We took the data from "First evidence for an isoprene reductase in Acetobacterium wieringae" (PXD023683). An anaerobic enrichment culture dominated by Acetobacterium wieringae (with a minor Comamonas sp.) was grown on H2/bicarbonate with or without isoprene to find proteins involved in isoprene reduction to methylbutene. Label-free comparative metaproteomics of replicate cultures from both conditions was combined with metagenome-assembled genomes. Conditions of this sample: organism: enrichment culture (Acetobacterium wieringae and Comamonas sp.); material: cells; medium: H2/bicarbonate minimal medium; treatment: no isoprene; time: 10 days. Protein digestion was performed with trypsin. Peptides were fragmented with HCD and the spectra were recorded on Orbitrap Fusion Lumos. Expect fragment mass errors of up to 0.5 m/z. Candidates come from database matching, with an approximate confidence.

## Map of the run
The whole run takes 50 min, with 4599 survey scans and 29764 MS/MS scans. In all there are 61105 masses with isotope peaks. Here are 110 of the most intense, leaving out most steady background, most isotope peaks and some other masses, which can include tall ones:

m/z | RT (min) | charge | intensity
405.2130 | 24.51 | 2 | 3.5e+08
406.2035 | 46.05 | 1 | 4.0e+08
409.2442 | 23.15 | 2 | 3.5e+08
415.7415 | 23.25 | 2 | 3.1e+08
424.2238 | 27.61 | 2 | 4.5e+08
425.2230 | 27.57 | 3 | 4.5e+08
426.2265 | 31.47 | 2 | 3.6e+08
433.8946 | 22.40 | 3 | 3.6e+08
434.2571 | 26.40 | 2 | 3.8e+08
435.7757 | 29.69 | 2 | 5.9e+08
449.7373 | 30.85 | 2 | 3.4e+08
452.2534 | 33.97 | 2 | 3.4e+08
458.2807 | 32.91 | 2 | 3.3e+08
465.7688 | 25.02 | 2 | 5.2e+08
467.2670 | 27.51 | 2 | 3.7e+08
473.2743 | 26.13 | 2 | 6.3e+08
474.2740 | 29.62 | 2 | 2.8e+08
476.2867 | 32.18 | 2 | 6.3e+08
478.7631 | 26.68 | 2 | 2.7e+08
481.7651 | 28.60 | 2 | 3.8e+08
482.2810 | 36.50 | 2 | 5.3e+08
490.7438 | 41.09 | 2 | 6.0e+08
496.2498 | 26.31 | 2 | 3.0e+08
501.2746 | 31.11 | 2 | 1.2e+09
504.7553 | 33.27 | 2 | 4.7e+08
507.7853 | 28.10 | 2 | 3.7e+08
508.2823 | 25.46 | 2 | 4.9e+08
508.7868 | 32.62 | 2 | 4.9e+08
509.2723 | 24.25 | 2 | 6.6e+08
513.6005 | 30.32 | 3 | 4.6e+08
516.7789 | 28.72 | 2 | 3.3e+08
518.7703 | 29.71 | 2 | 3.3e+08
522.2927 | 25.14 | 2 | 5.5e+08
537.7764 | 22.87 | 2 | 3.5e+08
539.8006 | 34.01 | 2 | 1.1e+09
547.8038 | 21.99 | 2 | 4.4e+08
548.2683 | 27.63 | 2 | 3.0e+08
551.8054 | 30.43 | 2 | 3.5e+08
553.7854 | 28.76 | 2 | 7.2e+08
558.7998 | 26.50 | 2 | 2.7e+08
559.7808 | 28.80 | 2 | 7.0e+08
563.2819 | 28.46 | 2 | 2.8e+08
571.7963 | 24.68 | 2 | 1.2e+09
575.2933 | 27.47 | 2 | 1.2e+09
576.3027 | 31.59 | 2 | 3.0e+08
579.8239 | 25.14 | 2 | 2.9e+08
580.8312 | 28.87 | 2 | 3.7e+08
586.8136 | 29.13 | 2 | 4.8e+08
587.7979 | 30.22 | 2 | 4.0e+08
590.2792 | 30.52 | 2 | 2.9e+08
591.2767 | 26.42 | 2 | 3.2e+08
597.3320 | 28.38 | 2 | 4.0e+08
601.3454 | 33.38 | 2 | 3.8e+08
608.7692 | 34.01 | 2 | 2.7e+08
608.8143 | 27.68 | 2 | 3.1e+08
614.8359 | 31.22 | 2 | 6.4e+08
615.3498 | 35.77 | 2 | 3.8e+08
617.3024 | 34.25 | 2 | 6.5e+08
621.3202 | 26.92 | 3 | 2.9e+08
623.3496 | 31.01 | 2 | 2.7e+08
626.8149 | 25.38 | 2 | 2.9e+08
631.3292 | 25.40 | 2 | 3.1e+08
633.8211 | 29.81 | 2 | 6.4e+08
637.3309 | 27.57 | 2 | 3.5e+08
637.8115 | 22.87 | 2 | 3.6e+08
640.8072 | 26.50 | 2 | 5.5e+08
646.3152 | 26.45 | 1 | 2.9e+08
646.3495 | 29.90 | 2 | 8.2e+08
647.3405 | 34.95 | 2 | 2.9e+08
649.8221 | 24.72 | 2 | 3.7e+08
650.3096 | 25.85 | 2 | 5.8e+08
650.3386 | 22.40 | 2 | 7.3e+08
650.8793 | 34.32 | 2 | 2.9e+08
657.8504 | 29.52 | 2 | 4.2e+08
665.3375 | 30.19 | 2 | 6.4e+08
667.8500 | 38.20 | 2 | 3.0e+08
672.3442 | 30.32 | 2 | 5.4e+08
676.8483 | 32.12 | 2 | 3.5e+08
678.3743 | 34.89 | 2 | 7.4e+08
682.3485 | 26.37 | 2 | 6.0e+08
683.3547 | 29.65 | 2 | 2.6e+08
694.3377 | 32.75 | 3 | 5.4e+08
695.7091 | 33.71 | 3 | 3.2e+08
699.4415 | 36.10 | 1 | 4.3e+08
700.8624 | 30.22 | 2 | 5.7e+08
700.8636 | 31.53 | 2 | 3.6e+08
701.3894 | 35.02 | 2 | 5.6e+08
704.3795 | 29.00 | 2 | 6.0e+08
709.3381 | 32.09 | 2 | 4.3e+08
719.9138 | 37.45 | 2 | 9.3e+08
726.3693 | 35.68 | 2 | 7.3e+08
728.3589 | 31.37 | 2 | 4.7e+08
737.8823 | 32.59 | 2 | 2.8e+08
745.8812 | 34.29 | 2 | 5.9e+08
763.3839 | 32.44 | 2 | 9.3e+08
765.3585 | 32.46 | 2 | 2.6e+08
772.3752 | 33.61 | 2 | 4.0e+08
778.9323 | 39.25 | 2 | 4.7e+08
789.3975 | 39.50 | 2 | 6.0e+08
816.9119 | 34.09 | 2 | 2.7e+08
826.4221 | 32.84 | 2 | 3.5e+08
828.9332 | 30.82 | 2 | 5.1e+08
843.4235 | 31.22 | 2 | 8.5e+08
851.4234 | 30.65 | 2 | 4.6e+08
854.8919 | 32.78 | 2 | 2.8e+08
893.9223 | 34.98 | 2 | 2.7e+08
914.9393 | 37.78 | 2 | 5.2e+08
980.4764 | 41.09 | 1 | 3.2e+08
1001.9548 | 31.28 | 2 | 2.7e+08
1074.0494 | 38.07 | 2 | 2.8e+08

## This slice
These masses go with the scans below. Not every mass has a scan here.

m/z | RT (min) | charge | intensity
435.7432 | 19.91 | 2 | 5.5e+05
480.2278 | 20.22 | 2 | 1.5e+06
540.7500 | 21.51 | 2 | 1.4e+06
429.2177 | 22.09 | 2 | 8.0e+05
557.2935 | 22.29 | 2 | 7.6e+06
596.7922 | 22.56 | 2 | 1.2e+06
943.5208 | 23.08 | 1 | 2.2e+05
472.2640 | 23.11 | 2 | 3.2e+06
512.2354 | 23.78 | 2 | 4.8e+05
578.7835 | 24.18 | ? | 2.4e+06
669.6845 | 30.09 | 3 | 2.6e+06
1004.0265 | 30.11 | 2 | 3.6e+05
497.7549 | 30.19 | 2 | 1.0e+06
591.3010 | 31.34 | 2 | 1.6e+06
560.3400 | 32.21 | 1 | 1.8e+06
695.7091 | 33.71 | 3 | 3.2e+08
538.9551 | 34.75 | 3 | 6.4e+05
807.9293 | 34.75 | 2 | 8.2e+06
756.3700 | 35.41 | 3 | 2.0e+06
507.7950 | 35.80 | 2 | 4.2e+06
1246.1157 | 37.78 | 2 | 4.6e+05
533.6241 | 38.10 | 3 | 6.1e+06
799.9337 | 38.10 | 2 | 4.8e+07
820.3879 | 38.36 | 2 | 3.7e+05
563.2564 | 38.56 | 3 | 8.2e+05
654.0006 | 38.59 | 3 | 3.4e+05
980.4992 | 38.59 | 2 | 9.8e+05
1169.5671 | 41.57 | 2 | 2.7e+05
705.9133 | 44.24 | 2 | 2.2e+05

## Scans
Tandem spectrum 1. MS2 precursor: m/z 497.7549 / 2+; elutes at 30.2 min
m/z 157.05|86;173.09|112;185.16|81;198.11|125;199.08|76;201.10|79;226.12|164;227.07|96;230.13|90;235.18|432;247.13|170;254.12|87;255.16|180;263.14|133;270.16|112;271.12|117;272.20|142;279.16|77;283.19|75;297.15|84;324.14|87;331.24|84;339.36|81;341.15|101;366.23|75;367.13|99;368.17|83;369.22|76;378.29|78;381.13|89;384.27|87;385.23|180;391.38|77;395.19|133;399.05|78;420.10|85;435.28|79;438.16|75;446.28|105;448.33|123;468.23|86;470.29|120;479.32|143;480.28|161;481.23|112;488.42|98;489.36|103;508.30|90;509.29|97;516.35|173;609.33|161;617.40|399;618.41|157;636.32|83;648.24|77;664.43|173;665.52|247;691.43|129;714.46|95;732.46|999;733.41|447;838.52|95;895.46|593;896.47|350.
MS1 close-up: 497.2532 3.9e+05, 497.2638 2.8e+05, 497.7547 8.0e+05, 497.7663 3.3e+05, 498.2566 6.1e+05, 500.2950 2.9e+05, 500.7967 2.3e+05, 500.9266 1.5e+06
Assignments: y2 +PR 272.20; y3 +I 385.23; y4 +M 516.35; y5 +T 617.40; y6 +D 732.46; y7 +Y 895.46; y7^2 448.33; b2 +VY 263.14; b3 +D 378.29; b4 +T 479.32; y2-17 255.16; a2 235.18; y5 M+1 618.41; y6 M+1 733.41; y7 M+1 896.47
Best hit: VYDTMIPR
Confidence: 0.99
Not ruled out: none found

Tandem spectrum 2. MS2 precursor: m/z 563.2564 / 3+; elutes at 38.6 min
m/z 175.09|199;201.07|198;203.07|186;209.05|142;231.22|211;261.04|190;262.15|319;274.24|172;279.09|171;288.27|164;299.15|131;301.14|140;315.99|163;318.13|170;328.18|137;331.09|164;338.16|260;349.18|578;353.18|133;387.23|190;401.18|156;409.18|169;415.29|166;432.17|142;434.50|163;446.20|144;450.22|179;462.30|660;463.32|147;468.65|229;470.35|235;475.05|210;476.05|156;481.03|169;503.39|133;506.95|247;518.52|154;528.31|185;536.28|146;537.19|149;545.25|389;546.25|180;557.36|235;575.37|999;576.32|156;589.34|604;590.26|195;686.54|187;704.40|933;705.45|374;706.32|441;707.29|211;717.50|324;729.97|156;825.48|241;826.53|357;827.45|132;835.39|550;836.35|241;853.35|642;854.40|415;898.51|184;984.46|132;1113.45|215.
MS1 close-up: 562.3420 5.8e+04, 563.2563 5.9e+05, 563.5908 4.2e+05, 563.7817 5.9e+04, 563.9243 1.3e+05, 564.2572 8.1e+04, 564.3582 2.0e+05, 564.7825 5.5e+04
Assignments: y2 +DK 262.15; y3 +S 349.18; y3^2 175.09; y4 +L 462.30; y5 +I 575.37; y6 +E 704.40; y7 +M 835.39; b2 +DD 231.22; b3 +S 318.13; b4 +K 446.20; b6 +EM 706.32; b7 +F 853.35; b8 +M 984.46; b9 +E 1113.45; a2 203.07; b5^2 or y5^2 288.27; y4 M+1 463.32; y5 M+1 576.32; y6 M+1 705.45; b6 M+1 707.29; y7 M+1 836.35; b7 M+1 854.40
Best hit: DDSKEMFMEILSDK
Confidence: 0.99
Not ruled out: none found

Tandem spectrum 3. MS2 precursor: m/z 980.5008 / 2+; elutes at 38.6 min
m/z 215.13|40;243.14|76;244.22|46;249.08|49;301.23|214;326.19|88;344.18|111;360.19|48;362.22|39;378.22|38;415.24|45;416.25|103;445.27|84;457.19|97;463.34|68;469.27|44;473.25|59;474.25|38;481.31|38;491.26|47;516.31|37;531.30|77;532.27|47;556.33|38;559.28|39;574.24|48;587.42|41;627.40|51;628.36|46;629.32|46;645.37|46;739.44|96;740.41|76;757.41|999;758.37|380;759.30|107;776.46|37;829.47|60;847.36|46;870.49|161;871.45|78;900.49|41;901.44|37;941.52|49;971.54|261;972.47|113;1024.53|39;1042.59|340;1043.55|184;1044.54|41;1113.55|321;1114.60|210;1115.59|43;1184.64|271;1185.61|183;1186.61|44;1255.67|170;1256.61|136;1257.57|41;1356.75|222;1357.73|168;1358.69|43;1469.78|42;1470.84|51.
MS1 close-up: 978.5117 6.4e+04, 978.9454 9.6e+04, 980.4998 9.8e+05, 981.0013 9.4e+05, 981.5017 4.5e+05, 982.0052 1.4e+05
Assignments: y2 +PK 244.22; y3 +G 301.23; y4 +D 416.25; y5 +D 531.30; y7 +PE 757.41; y8 +I 870.49; y10 +AT 1042.59; y11 +A 1113.55; y12 +A 1184.64; y13 +A 1255.67; y14 +T 1356.75; y15 +L 1469.78; b2 +LE 243.14; b3 +T 344.18; b4 +F 491.26; b7 +LTA 776.46; y7-18 739.44; y10-18 1024.53; b3-18 326.19; b4-18 473.25; b8-18 829.47; b9-18 900.49; a2 215.13; a4 463.34; y7 M+1 758.37; y8 M+1 871.45; y10 M+1 1043.55; y11 M+1 1114.60; y12 M+1 1185.61; y13 M+1 1256.61; y14 M+1 1357.73
Best hit: LETFLTAAAATIPEDDGPK
Confidence: 0.99
Not ruled out: none found

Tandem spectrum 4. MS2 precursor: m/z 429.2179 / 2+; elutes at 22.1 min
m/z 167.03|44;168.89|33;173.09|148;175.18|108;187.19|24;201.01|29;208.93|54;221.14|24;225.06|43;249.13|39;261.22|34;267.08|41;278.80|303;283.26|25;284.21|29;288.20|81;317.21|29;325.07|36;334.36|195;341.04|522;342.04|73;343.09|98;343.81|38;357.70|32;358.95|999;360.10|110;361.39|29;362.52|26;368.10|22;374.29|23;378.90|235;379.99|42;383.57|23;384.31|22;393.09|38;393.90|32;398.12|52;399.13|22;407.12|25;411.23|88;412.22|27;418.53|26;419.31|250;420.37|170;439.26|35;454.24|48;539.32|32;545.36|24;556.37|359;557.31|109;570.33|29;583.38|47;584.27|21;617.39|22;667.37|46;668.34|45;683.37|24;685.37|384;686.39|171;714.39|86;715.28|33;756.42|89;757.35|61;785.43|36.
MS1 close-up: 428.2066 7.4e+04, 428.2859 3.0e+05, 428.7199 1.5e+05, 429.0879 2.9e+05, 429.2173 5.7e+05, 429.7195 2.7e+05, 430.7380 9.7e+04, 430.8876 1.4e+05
Assignments: y1 +R 175.18; y2 +I 288.20; y3 +M 419.31; y4 +H 556.37; y4^2 278.80; y5 +E 685.37; y5^2 343.09; y6 +A 756.42; y6^2 378.90; b2 +TA 173.09; b4 +EH 439.26; b5 +M 570.33; b6 +I 683.37; y4-17 539.32; y5-18 667.37; y5-18^2 334.36; b3-18 284.21; a4 411.23; y4 M+1 557.31; y5 M+1 686.39
Best hit: TAEHMIR
Confidence: 0.99
Not ruled out: none found

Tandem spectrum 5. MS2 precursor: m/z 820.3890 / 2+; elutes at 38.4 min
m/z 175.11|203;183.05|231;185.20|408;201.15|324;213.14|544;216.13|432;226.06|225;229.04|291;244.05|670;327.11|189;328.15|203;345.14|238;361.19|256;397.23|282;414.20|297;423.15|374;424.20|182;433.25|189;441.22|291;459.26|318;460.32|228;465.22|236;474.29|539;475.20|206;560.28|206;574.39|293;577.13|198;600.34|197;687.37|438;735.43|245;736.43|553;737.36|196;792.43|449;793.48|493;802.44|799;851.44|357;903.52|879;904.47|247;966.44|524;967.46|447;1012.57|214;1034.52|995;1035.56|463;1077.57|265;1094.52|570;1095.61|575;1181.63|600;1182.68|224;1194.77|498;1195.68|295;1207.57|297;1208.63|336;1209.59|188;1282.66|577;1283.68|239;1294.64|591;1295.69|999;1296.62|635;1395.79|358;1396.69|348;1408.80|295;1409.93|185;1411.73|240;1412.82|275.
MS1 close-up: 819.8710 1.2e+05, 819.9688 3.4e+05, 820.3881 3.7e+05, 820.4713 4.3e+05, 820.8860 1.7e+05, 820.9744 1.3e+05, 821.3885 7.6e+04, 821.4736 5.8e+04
Assignments: y1 +R 175.11; y3 +IG 345.14; y5 +DN 574.39; y6 +L 687.37; y7 +D 802.44; y8 +T 903.52; y9 +M 1034.52; y10 +F 1181.63; y11 +T 1282.66; y12 +E 1411.73; b2 +EV 229.04; b6 737.36; b11 1295.69; b12 +I 1408.80; b4-18 441.22; a2 201.15; b4 or y4 459.26; y8 M+1 904.47; y9 M+1 1035.56; y10 M+1 1182.68; y11 M+1 1283.68; b11 M+1 1296.62; b12 M+1 1409.93
Best hit: EVETFMTDLDNIGR
Confidence: 0.99
Not ruled out: none found

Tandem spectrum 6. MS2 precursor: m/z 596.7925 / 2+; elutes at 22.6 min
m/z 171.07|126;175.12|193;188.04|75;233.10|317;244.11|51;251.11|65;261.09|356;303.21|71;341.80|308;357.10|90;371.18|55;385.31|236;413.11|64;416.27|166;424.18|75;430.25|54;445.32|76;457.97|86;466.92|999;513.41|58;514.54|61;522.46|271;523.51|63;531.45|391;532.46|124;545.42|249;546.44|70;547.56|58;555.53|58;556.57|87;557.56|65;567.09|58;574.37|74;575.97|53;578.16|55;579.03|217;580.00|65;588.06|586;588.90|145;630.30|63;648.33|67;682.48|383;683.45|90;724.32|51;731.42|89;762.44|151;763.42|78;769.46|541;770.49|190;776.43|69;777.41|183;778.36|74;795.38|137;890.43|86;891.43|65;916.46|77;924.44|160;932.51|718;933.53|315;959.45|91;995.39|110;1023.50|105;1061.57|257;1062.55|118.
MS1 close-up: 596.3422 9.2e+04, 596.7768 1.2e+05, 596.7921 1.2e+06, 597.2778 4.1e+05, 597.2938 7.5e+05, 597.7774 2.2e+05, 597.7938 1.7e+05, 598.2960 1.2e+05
Assignments: y1 +R 175.12; y2 +K 303.21; y3 +I 416.27; y4 +E 545.42; y5 +H 682.48; y5^2 341.80; y6 +S 769.46; y6^2 385.31; y7 +Y 932.51; y7^2 466.92; y8 +E 1061.57; y8^2 531.45; b2 +ME 261.09; b3 +Y 424.18; b5 +SH 648.33; b6 +E 777.41; b7 +I 890.43; y7-18^2 457.97; y8-18^2 522.46; b2-17 244.11; b5-18 630.30; a2 233.10; precursor-18^2 588.06; y4 M+1 546.44; y5 M+1 683.45; y6 M+1 770.49; b6 M+1 778.36; y7 M+1 933.53; y8 M+1 1062.55
Best hit: MEYSHEIKR
Confidence: 0.99
Not ruled out: none found

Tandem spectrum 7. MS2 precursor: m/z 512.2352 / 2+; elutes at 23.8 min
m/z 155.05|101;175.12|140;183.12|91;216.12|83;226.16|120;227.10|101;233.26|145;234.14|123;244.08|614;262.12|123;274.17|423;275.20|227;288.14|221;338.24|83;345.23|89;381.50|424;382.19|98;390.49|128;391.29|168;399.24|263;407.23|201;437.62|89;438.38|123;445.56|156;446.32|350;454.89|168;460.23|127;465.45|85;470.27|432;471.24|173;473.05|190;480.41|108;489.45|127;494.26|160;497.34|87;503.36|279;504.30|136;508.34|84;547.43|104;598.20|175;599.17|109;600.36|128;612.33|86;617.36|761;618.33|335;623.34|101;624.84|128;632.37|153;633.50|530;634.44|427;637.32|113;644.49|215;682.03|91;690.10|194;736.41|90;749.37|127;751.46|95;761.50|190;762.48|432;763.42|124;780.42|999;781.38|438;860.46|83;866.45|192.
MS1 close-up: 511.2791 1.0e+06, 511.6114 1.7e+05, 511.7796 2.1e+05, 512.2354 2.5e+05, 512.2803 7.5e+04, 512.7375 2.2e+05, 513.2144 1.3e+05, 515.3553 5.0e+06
Assignments: y1 +R 175.12; y2 +S 262.12; y3 +H 399.24; y4 +A 470.27; y5 +F 617.36; y6 +Y 780.42; y7^2 +Q 454.89; b2 +DQ 244.08; b3 +Y 407.23; b6 +FAH 762.48; y5-17 600.36; b2-18 226.16; a2 216.12; precursor-18^2 503.36; y4 M+1 471.24; y5 M+1 618.33; y6 M+1 781.38
Best hit: DQYFAHSR
Confidence: 0.99
Not ruled out: none found

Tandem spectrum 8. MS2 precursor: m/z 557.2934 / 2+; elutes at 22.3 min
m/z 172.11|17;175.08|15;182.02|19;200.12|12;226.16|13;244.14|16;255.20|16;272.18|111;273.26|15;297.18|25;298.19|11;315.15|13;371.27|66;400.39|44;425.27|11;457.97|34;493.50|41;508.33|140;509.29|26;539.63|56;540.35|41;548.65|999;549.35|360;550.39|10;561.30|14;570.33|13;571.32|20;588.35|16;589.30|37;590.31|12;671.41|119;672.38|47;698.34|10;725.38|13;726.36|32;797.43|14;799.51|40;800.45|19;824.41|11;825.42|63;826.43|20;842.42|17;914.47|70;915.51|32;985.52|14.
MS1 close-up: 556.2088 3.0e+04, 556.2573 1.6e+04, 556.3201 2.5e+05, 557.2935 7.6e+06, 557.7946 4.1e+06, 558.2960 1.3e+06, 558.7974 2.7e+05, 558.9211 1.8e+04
Assignments: y2 +PR 272.18; y3 +V 371.27; y4 +H 508.33; y5 +Y 671.41; y6 +K 799.51; y6^2 400.39; y7 +D 914.47; y7^2 457.97; y8^2 +A 493.50; b3-18 297.18; b5-17 589.30; b6-17 726.36; b7-17 825.42; precursor-18^2 548.65; y4 M+1 509.29; b5-17 M+1 590.31; y5 M+1 672.38; y6 M+1 800.45; b7-17 M+1 826.43; y7 M+1 915.51
Best hit: QADKYHVPR
Confidence: 0.99
Not ruled out: none found

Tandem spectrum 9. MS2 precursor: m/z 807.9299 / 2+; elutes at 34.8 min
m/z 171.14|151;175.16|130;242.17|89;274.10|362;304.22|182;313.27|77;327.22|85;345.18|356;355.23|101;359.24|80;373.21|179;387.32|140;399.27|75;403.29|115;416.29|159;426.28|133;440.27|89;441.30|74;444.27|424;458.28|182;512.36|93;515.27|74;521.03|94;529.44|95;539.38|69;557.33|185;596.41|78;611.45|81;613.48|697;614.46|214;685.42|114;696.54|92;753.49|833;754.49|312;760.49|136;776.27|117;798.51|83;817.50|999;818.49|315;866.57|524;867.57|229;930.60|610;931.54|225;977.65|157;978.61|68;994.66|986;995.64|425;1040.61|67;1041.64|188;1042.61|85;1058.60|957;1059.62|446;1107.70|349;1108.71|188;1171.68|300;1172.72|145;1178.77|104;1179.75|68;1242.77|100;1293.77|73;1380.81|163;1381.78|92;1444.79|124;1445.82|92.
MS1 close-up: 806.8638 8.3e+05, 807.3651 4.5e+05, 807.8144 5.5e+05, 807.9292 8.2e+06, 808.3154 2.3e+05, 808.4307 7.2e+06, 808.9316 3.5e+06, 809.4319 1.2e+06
Assignments: y1 +R 175.16; y2 +E 304.22; y3 +V 403.29; y5 +PL 613.48; y6 +M(ox) 760.49; y7 +G 817.50; y8 +L 930.60; y9 +Q 1058.60; y10 +I 1171.68; y11 +A 1242.77; y13 +SD 1444.79; b2 +AV 171.14; b4 +SD 373.21; b5 +A 444.27; b6 +I 557.33; b7 +Q 685.42; b8 +L 798.51; y5-17 596.41; y9-18 1040.61; y9-17 1041.64; y9-18^2 521.03; b4-18 355.23; b5-18 426.28; b6-18 539.38; b13-18 1293.77; a4 345.18; a5 416.29; a6 529.44; y5 M+1 614.46; y7 M+1 818.49; y8 M+1 931.54; y9-17 M+1 1042.61; y9 M+1 1059.62; y10 M+1 1172.72; y13 M+1 1445.82
Best hit: AVSDAIQLGM(ox)PLVER
Confidence: 0.99
Not ruled out: none found

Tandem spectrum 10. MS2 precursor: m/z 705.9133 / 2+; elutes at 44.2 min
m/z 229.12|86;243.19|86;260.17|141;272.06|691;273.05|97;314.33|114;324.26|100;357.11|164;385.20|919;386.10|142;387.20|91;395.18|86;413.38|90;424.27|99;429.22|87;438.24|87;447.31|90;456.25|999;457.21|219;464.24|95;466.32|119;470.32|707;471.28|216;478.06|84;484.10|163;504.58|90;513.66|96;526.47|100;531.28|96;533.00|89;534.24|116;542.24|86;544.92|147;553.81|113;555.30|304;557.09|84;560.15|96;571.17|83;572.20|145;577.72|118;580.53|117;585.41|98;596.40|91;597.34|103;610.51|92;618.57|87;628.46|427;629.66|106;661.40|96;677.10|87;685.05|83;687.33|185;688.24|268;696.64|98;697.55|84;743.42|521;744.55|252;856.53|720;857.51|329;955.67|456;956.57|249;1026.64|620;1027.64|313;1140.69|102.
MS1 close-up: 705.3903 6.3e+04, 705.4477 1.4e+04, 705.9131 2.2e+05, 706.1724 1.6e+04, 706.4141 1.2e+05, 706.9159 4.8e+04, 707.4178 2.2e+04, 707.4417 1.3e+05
Assignments: y2 +LK 260.17; y4 +PL 470.32; y6 +GT 628.46; y7 +D 743.42; y8 +I 856.53; y9 +V 955.67; y10 +A 1026.64; b2 +(carb)-VE 272.06; b3 +I 385.20; b4 +A 456.25; b5 +V 555.30; y2-17 243.19; b4-18 438.24; a3 357.11; b3 M+1 386.10; b4 M+1 457.21; y4 M+1 471.28; y7 M+1 744.55; y8 M+1 857.51; y9 M+1 956.57; y10 M+1 1027.64
Best hit: (carb)-VEIAVIDGTPLLK
Confidence: 0.85
Not ruled out: none found

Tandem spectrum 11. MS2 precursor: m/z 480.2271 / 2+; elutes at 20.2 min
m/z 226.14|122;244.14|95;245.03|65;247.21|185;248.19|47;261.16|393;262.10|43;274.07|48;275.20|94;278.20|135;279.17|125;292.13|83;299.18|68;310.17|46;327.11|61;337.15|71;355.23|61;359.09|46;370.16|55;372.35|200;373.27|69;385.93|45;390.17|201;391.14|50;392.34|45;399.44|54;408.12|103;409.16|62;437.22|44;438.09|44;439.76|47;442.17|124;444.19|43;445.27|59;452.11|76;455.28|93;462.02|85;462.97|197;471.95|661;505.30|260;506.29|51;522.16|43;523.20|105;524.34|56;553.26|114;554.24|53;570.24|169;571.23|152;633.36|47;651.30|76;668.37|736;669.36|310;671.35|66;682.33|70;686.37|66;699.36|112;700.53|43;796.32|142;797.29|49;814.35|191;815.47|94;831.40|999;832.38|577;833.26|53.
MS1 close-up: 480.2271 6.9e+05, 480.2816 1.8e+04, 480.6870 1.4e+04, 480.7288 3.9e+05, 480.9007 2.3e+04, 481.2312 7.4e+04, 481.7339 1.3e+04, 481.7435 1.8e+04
Assignments: y2 +NK 261.16; y3 +E 390.17; y4 +D 505.30; y5 +Y 668.37; y6 +Y 831.40; b2 +KY 292.13; b3 +Y 455.28; b4 +D 570.24; b5 +E 699.36; y5-17 651.30; y6-17 814.35; b2-17 275.20; b3-18 437.22; b4-17 553.26; b5-17 682.33; b6-17 796.32; a5 671.35; y2-17 or y4-18^2 244.14; y3 M+1 391.14; y4 M+1 506.29; b4-17 M+1 554.24; y5 M+1 669.36; b5 M+1 700.53; b6-17 M+1 797.29; y6-17 M+1 815.47; y6 M+1 832.38
Best hit: KYYDENK
Confidence: 0.99
Not ruled out: none found

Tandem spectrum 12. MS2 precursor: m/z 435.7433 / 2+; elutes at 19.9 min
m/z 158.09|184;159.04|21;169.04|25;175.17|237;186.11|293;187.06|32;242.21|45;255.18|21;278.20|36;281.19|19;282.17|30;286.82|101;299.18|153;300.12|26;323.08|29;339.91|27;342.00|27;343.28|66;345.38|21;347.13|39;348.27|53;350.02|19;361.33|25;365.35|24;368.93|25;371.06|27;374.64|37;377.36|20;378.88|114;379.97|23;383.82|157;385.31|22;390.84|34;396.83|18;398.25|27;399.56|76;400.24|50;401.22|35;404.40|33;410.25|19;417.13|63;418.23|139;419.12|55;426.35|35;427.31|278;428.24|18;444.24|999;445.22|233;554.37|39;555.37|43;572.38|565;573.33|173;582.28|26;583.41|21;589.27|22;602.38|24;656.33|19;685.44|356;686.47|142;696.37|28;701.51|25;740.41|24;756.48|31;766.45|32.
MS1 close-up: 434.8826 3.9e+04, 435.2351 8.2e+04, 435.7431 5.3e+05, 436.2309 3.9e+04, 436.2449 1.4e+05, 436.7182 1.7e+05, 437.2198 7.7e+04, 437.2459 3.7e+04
Assignments: y1 +R 175.17; y3 +GD 347.13; y4 +P 444.24; y5 +K 572.38; y5^2 286.82; y6 +I 685.44; y7 +A 756.48; y7^2 378.88; b2 +NA 186.11; b3 +I 299.18; b7 696.37; y5-18 554.37; b2-17 169.04; b3-18 281.19; b3-17 282.17; b4-17 410.25; a2 or y1-17 158.09; y4 M+1 445.22; y5 M+1 573.33; y6 M+1 686.47
Best hit: NAIKPGDR
Confidence: 0.99
Not ruled out: none found

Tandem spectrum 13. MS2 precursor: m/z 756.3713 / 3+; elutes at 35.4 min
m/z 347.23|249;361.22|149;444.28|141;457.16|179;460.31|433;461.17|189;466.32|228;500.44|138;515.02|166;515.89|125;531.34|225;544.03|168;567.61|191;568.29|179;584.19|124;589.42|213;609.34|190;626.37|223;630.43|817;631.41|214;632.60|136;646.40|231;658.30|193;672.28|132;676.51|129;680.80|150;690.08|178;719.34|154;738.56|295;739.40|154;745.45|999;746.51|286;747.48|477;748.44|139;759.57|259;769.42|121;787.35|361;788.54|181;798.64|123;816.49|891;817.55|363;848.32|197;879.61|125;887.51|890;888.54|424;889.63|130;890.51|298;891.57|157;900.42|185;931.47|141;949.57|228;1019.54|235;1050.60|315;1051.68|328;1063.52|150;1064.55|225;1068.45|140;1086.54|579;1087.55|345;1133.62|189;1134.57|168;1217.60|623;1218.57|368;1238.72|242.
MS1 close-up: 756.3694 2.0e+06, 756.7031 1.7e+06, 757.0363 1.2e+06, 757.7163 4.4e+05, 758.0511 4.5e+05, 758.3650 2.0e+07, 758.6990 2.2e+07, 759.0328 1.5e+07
Assignments: y3 +TLK 361.22; y5 +GL 531.34; y6 +D 646.40; y7 +I 759.57; y8 +M 890.51; y9 +E 1019.54; y10 +N 1133.62; y10^2 567.61; b4 460.31; b5 +E 589.42; b6 +S 676.51; b7 +A 747.48; b8 +T 848.32; b9 +T 949.57; b10 +N 1063.52; b6-18 658.30; b9-18 931.47; b7 M+1 748.44; y8 M+1 891.57
Best hit: RTAMESATTNANEMIDGLTLK
Confidence: 0.99
Not ruled out: none found

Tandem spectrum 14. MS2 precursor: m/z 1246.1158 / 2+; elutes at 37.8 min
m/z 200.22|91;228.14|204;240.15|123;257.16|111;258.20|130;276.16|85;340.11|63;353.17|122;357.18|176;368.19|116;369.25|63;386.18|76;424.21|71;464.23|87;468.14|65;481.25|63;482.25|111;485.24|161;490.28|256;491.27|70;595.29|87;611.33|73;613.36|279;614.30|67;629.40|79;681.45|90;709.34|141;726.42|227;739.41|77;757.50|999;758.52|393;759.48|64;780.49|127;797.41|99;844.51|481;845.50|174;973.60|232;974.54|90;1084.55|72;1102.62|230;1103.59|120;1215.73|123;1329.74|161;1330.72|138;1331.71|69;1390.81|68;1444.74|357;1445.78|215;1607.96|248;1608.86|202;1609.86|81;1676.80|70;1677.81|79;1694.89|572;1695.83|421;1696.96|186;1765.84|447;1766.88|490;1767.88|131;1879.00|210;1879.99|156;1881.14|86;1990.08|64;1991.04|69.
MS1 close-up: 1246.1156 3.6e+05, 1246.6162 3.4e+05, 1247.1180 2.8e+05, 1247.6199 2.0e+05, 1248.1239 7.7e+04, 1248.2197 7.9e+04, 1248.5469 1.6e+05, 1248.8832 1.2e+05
Assignments: y2 +EK 276.16; y4 +TI 490.28; y7 +PGL 757.50; y8 +S 844.51; y9 +E 973.60; y10 +E 1102.62; y11 +L 1215.73; y12 +N 1329.74; y13 +D 1444.74; y14 +Y 1607.96; y15 +S 1694.89; y16 +A 1765.84; y17 +L 1879.00; b2 +NL 228.14; b3 +E 357.18; b4 +Q 485.24; b5 +Q 613.36; b6 +L 726.42; b7 +A 797.41; y2-18 258.20; y7-18 739.41; y10-18 1084.55; y15-18 1676.80; y15-17 1677.81; y18-17 1990.08; b3-17 340.11; b4-17 468.14; b5-18 595.29; b6-17 709.34; b7-17 780.49; a2 200.22; y4 M+1 491.27; b5 M+1 614.30; y7 M+1 758.52; y8 M+1 845.50; y9 M+1 974.54; y10 M+1 1103.59; y12 M+1 1330.72; y13 M+1 1445.78; y14 M+1 1608.86; y15 M+1 1695.83; y16 M+1 1766.88; y17 M+1 1879.99; y18-17 M+1 1991.04
Best hit: NLEQQLASYDNLEESPGLTIEK
Confidence: 0.99
Not ruled out: none found

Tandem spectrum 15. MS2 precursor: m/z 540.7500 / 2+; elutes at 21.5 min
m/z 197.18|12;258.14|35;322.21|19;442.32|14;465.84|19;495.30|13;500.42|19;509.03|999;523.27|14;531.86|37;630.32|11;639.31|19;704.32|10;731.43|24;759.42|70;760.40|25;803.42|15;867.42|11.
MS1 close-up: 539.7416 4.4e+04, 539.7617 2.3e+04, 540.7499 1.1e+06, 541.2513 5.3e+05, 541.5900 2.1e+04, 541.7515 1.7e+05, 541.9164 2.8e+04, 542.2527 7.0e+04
Assignments: y2 +M(ox)R 322.21; b4 442.32; b6 +GM 630.32; b7 +E 759.42; b2-17 197.18; a7 731.43; precursor-18^2 531.86; b7 M+1 760.40
Best hit: GRVEGMEM(ox)R
Confidence: 0.90
Not ruled out: none found

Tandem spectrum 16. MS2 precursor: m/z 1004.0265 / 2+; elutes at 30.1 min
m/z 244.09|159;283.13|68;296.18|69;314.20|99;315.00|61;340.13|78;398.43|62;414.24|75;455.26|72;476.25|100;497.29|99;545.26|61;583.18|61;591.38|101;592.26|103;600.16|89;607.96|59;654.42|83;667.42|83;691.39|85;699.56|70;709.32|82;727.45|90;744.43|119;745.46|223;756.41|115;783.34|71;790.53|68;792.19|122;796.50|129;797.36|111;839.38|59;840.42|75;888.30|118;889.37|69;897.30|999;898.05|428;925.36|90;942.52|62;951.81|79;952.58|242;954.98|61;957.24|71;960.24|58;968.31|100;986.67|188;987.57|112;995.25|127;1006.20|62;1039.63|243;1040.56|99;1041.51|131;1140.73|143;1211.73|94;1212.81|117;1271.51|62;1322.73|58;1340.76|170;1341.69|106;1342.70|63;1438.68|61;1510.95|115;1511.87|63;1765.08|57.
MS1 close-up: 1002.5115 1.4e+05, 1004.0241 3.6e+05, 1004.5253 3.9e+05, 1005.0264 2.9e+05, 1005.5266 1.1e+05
Assignments: y2 +PK 244.09; y5 +IEN 600.16; y6 +V 699.56; y8 +KD 942.52; y9 +P 1039.63; y10 +T 1140.73; y11 +A 1211.73; y12 +E 1340.76; y13^2 +L 727.45; y14 +G 1510.95; y14^2 756.41; y17^2 +PNA 897.30; b5 497.29; b7 +GL 667.42; b8 +E 796.50; b10 +AT 968.31; y3-18 340.13; y12-18 1322.73; y17-18^2 888.30; a4 398.43; precursor-18^2 995.25; y9 M+1 1040.56; y12 M+1 1341.69; y14 M+1 1511.87
Best hit: VDPNAGLEATPKDVIENPK
Confidence: 0.99
Not ruled out: none found

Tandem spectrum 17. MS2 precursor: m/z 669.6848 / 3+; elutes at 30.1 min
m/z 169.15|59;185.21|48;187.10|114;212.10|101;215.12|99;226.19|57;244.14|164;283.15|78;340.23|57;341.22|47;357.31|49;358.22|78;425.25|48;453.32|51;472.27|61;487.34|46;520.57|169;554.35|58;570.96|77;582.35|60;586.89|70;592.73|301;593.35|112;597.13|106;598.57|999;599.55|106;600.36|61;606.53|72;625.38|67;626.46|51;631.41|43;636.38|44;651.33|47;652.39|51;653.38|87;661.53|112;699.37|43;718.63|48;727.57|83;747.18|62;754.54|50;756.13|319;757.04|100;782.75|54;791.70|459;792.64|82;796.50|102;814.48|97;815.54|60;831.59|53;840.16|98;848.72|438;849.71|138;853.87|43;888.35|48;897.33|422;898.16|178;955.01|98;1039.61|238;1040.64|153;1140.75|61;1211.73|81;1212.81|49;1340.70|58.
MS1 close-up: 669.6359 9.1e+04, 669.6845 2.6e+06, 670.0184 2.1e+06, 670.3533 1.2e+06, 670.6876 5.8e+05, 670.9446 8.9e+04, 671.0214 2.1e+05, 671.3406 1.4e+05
Same neutral mass as scan 16, at another charge and at about the same time. Shared peaks include scan 16's y6, y9, y10, y11, y12, y13^2, y14^2 and y17^2.
Assignments: y2 +PK 244.14; y3 +N 358.22; y4 +E 487.34; y6 +VI 699.37; y7 +D 814.48; y9 +PK 1039.61; y9^2 520.57; y10 +T 1140.75; y10^2 570.96; y11 +A 1211.73; y11^2 606.53; y12 +E 1340.70; y13^2 +L 727.57; y14^2 +G 756.13; y15^2 +A 791.70; y16^2 +N 848.72; y17^2 +P 897.33; y17^3 598.57; b2 +VD 215.12; b6 554.35; b8 +LE 796.50; y2-18 226.19; y3-18 340.23; y5-18 582.35; b9-18^2 425.25; a2 187.10; y7 M+1 815.54; y9 M+1 1040.64; y11 M+1 1212.81
Best hit: VDPNAGLEATPKDVIENPK
Confidence: 0.99
Not ruled out: none found

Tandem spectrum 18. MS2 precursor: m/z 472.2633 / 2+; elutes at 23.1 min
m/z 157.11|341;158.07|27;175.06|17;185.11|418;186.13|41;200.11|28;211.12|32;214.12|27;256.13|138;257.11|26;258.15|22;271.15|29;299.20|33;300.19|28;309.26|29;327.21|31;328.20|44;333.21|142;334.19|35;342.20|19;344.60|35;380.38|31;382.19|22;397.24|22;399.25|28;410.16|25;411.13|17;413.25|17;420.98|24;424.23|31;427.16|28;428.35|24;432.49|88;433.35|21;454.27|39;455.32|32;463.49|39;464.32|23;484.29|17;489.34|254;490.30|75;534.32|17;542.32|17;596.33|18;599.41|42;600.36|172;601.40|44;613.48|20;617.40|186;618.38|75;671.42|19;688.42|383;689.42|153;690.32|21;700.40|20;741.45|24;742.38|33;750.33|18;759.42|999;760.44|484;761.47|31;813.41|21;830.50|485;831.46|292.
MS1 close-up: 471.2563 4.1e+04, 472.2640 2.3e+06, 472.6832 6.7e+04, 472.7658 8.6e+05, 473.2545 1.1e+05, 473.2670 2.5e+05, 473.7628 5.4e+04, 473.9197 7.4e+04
Assignments: y3 +GEK 333.21; y4 +V 432.49; y5 +G 489.34; y6 +Q 617.40; y7 +A 688.42; y8 +A 759.42; y9 +A 830.50; b2 +LA 185.11; b3 +A 256.13; b4 +A 327.21; b5 +Q 455.32; y6-18 599.41; y6-17 600.36; y8-18 741.45; y8-17 742.38; a2 157.11; a4 299.20; y4 M+1 433.35; y5 M+1 490.30; y6-17 M+1 601.40; y6 M+1 618.38; y7 M+1 689.42; y8 M+1 760.44; y9 M+1 831.46
Best hit: LAAAQGVGEK
Confidence: 0.99
Not ruled out: none found

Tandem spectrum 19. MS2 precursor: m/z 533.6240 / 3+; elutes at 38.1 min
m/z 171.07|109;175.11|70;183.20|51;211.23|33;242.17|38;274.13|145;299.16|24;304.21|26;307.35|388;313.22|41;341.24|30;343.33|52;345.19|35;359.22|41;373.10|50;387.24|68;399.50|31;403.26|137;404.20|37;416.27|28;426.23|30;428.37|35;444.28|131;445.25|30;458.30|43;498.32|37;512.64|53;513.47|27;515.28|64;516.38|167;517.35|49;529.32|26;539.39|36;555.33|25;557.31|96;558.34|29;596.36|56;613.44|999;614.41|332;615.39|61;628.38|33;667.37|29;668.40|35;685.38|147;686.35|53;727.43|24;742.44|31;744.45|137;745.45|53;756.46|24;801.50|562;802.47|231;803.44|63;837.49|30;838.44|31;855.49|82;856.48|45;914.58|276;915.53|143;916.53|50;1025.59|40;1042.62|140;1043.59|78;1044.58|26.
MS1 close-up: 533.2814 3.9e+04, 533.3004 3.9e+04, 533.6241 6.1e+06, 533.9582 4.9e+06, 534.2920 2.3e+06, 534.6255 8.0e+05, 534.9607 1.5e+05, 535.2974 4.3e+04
Relative to scan 9, the neutral mass is about 16.00 Da lighter. Recurring here: scan 9's b2, b5, b6, b7, y1, y2, y3 and y5. Moved by the same mass: scan 9's y6 to 744.45, y7 to 801.50, y8 to 914.58, y9 to 1042.62.
Assignments: y1 +R 175.11; y2 +E 304.21; y3 +V 403.26; y4 +L 516.38; y5 +P 613.44; y5^2 307.35; y6 +M 744.45; y7 +G 801.50; y8 +L 914.58; y9 +Q 1042.62; b2 +AV 171.07; b5 +SDA 444.28; b6 +I 557.31; b7 +Q 685.38; b7^2 343.33; b9 +LG 855.49; b9^2 428.37; y4-18 498.32; y5-17 596.36; y6-17 727.43; y9-17 1025.59; b5-18 426.23; b6-18 539.39; b7-18 667.37; b7-17 668.40; b9-18 837.49; b9-17 838.44; a5 416.27; y3 M+1 404.20; b5 M+1 445.25; y4 M+1 517.35; b6 M+1 558.34; y5 M+1 614.41; b7 M+1 686.35; y6 M+1 745.45; y7 M+1 802.47; b9 M+1 856.48; y8 M+1 915.53; y9 M+1 1043.59
Best hit: AVSDAIQLGMPLVER
Confidence: 0.99
Not ruled out: none found

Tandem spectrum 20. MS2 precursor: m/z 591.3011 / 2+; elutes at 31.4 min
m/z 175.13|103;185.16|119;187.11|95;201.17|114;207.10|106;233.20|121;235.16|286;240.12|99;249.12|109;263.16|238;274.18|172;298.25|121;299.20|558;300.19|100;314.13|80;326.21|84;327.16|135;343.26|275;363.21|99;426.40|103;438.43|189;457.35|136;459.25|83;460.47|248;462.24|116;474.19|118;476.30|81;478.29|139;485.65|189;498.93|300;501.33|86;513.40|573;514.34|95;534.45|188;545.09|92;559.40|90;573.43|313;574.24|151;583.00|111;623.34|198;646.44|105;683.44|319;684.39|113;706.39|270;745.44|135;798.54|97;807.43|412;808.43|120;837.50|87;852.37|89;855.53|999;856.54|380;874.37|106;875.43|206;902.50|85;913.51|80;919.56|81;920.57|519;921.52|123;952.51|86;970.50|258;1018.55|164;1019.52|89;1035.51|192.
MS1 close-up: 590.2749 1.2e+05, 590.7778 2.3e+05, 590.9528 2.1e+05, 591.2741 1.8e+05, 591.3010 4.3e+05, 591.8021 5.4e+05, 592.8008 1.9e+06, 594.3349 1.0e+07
Assignments: y1 +R 175.13; y3 +PA 343.26; y5 +GI 513.40; y7 +GI 683.44; y8 +D 798.54; y9 +G 855.53; y10 +Y 1018.55; b2 +YY 327.16; y3-17 326.21; y9-18 837.50; a2 299.20; y5 M+1 514.34; y7 M+1 684.39; y9 M+1 856.54; y10 M+1 1019.52
Best hit: YYGDGIGIPAR
Confidence: 0.99
Not ruled out: none found

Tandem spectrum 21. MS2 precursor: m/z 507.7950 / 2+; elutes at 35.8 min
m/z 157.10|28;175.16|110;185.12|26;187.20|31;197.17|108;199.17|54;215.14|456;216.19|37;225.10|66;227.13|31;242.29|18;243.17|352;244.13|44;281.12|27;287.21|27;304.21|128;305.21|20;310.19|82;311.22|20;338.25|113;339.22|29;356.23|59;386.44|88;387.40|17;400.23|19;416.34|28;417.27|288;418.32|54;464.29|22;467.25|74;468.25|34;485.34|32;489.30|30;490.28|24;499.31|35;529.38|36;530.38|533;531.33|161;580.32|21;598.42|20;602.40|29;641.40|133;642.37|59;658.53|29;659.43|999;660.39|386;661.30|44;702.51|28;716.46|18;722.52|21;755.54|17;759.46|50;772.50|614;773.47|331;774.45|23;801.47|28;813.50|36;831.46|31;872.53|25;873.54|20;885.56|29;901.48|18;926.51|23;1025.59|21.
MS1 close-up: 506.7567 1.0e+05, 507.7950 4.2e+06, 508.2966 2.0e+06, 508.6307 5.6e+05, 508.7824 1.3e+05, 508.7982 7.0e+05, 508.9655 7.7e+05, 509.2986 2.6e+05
Assignments: y1 +R 175.16; y2 +E 304.21; y3 +I 417.27; y4 +L 530.38; y5 +E 659.43; y6 +I 772.50; y7 +L 885.56; b2 +EL 243.17; b3 +I 356.23; b4 +E 485.34; b5 +L 598.42; y1-18 157.10; y2-17 287.21; y3-17 400.23; y5-18 641.40; b2-18 225.10; b3-18 338.25; b4-18 467.25; b5-18 580.32; a2 215.14; y3 M+1 418.32; y4 M+1 531.33; y5 M+1 660.39; y6 M+1 773.47
Best hit: ELIELIER
Confidence: 0.99
Not ruled out: none found

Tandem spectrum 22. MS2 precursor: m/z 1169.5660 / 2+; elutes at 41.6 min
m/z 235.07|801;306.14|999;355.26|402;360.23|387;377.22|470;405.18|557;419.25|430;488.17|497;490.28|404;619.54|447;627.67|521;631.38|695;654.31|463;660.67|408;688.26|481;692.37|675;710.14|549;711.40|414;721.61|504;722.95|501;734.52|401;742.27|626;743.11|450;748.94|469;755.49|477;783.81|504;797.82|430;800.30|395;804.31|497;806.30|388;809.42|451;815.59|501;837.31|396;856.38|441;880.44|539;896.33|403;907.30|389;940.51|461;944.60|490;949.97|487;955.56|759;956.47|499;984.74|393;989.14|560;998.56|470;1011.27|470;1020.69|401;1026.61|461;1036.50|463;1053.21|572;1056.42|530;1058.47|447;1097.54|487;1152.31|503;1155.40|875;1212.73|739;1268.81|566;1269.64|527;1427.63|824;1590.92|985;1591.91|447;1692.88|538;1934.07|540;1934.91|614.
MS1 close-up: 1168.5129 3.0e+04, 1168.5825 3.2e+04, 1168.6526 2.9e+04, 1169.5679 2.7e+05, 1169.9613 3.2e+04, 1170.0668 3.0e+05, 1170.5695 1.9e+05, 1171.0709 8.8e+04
Assignments: y6 721.61; y8 +SF 955.56; y9 +A 1026.61; y10 +A 1097.54; y11 +D 1212.73; y13 +NT 1427.63; y14 +Y 1590.92; y17 +LET 1934.07; b2 +YA 235.07; b3 +A 306.14; b4 +V 405.18; y8 M+1 956.47; y14 M+1 1591.91; y17 M+1 1934.91
Best hit: YAAVLETYNTDAASFEAFLNK
Confidence: 0.99
Not ruled out: none found

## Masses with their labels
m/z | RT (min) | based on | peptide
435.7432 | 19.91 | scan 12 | NAIKPGDR
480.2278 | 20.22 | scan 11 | KYYDENK
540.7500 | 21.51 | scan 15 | GRVEGMEM(ox)R
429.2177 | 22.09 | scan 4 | TAEHMIR
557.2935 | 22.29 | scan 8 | QADKYHVPR
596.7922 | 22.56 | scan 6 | MEYSHEIKR
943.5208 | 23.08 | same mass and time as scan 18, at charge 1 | LAAAQGVGEK
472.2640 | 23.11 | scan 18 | LAAAQGVGEK
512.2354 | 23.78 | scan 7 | DQYFAHSR
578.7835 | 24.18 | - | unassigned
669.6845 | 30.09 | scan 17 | VDPNAGLEATPKDVIENPK
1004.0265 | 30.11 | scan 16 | VDPNAGLEATPKDVIENPK
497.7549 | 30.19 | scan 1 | VYDTMIPR
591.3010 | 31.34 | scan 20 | YYGDGIGIPAR
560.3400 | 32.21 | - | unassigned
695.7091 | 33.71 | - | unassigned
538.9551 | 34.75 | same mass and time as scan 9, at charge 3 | AVSDAIQLGM(ox)PLVER
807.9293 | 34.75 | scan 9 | AVSDAIQLGM(ox)PLVER
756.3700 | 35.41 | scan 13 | RTAMESATTNANEMIDGLTLK
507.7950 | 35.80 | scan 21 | ELIELIER
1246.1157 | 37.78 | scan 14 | NLEQQLASYDNLEESPGLTIEK
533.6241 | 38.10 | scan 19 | AVSDAIQLGMPLVER
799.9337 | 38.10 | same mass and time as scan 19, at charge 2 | AVSDAIQLGMPLVER
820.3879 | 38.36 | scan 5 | EVETFMTDLDNIGR
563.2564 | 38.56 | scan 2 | DDSKEMFMEILSDK
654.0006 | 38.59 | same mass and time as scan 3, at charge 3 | LETFLTAAAATIPEDDGPK
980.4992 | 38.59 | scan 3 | LETFLTAAAATIPEDDGPK
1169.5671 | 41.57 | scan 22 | YAAVLETYNTDAASFEAFLNK
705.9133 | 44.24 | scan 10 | (carb)-VEIAVIDGTPLLK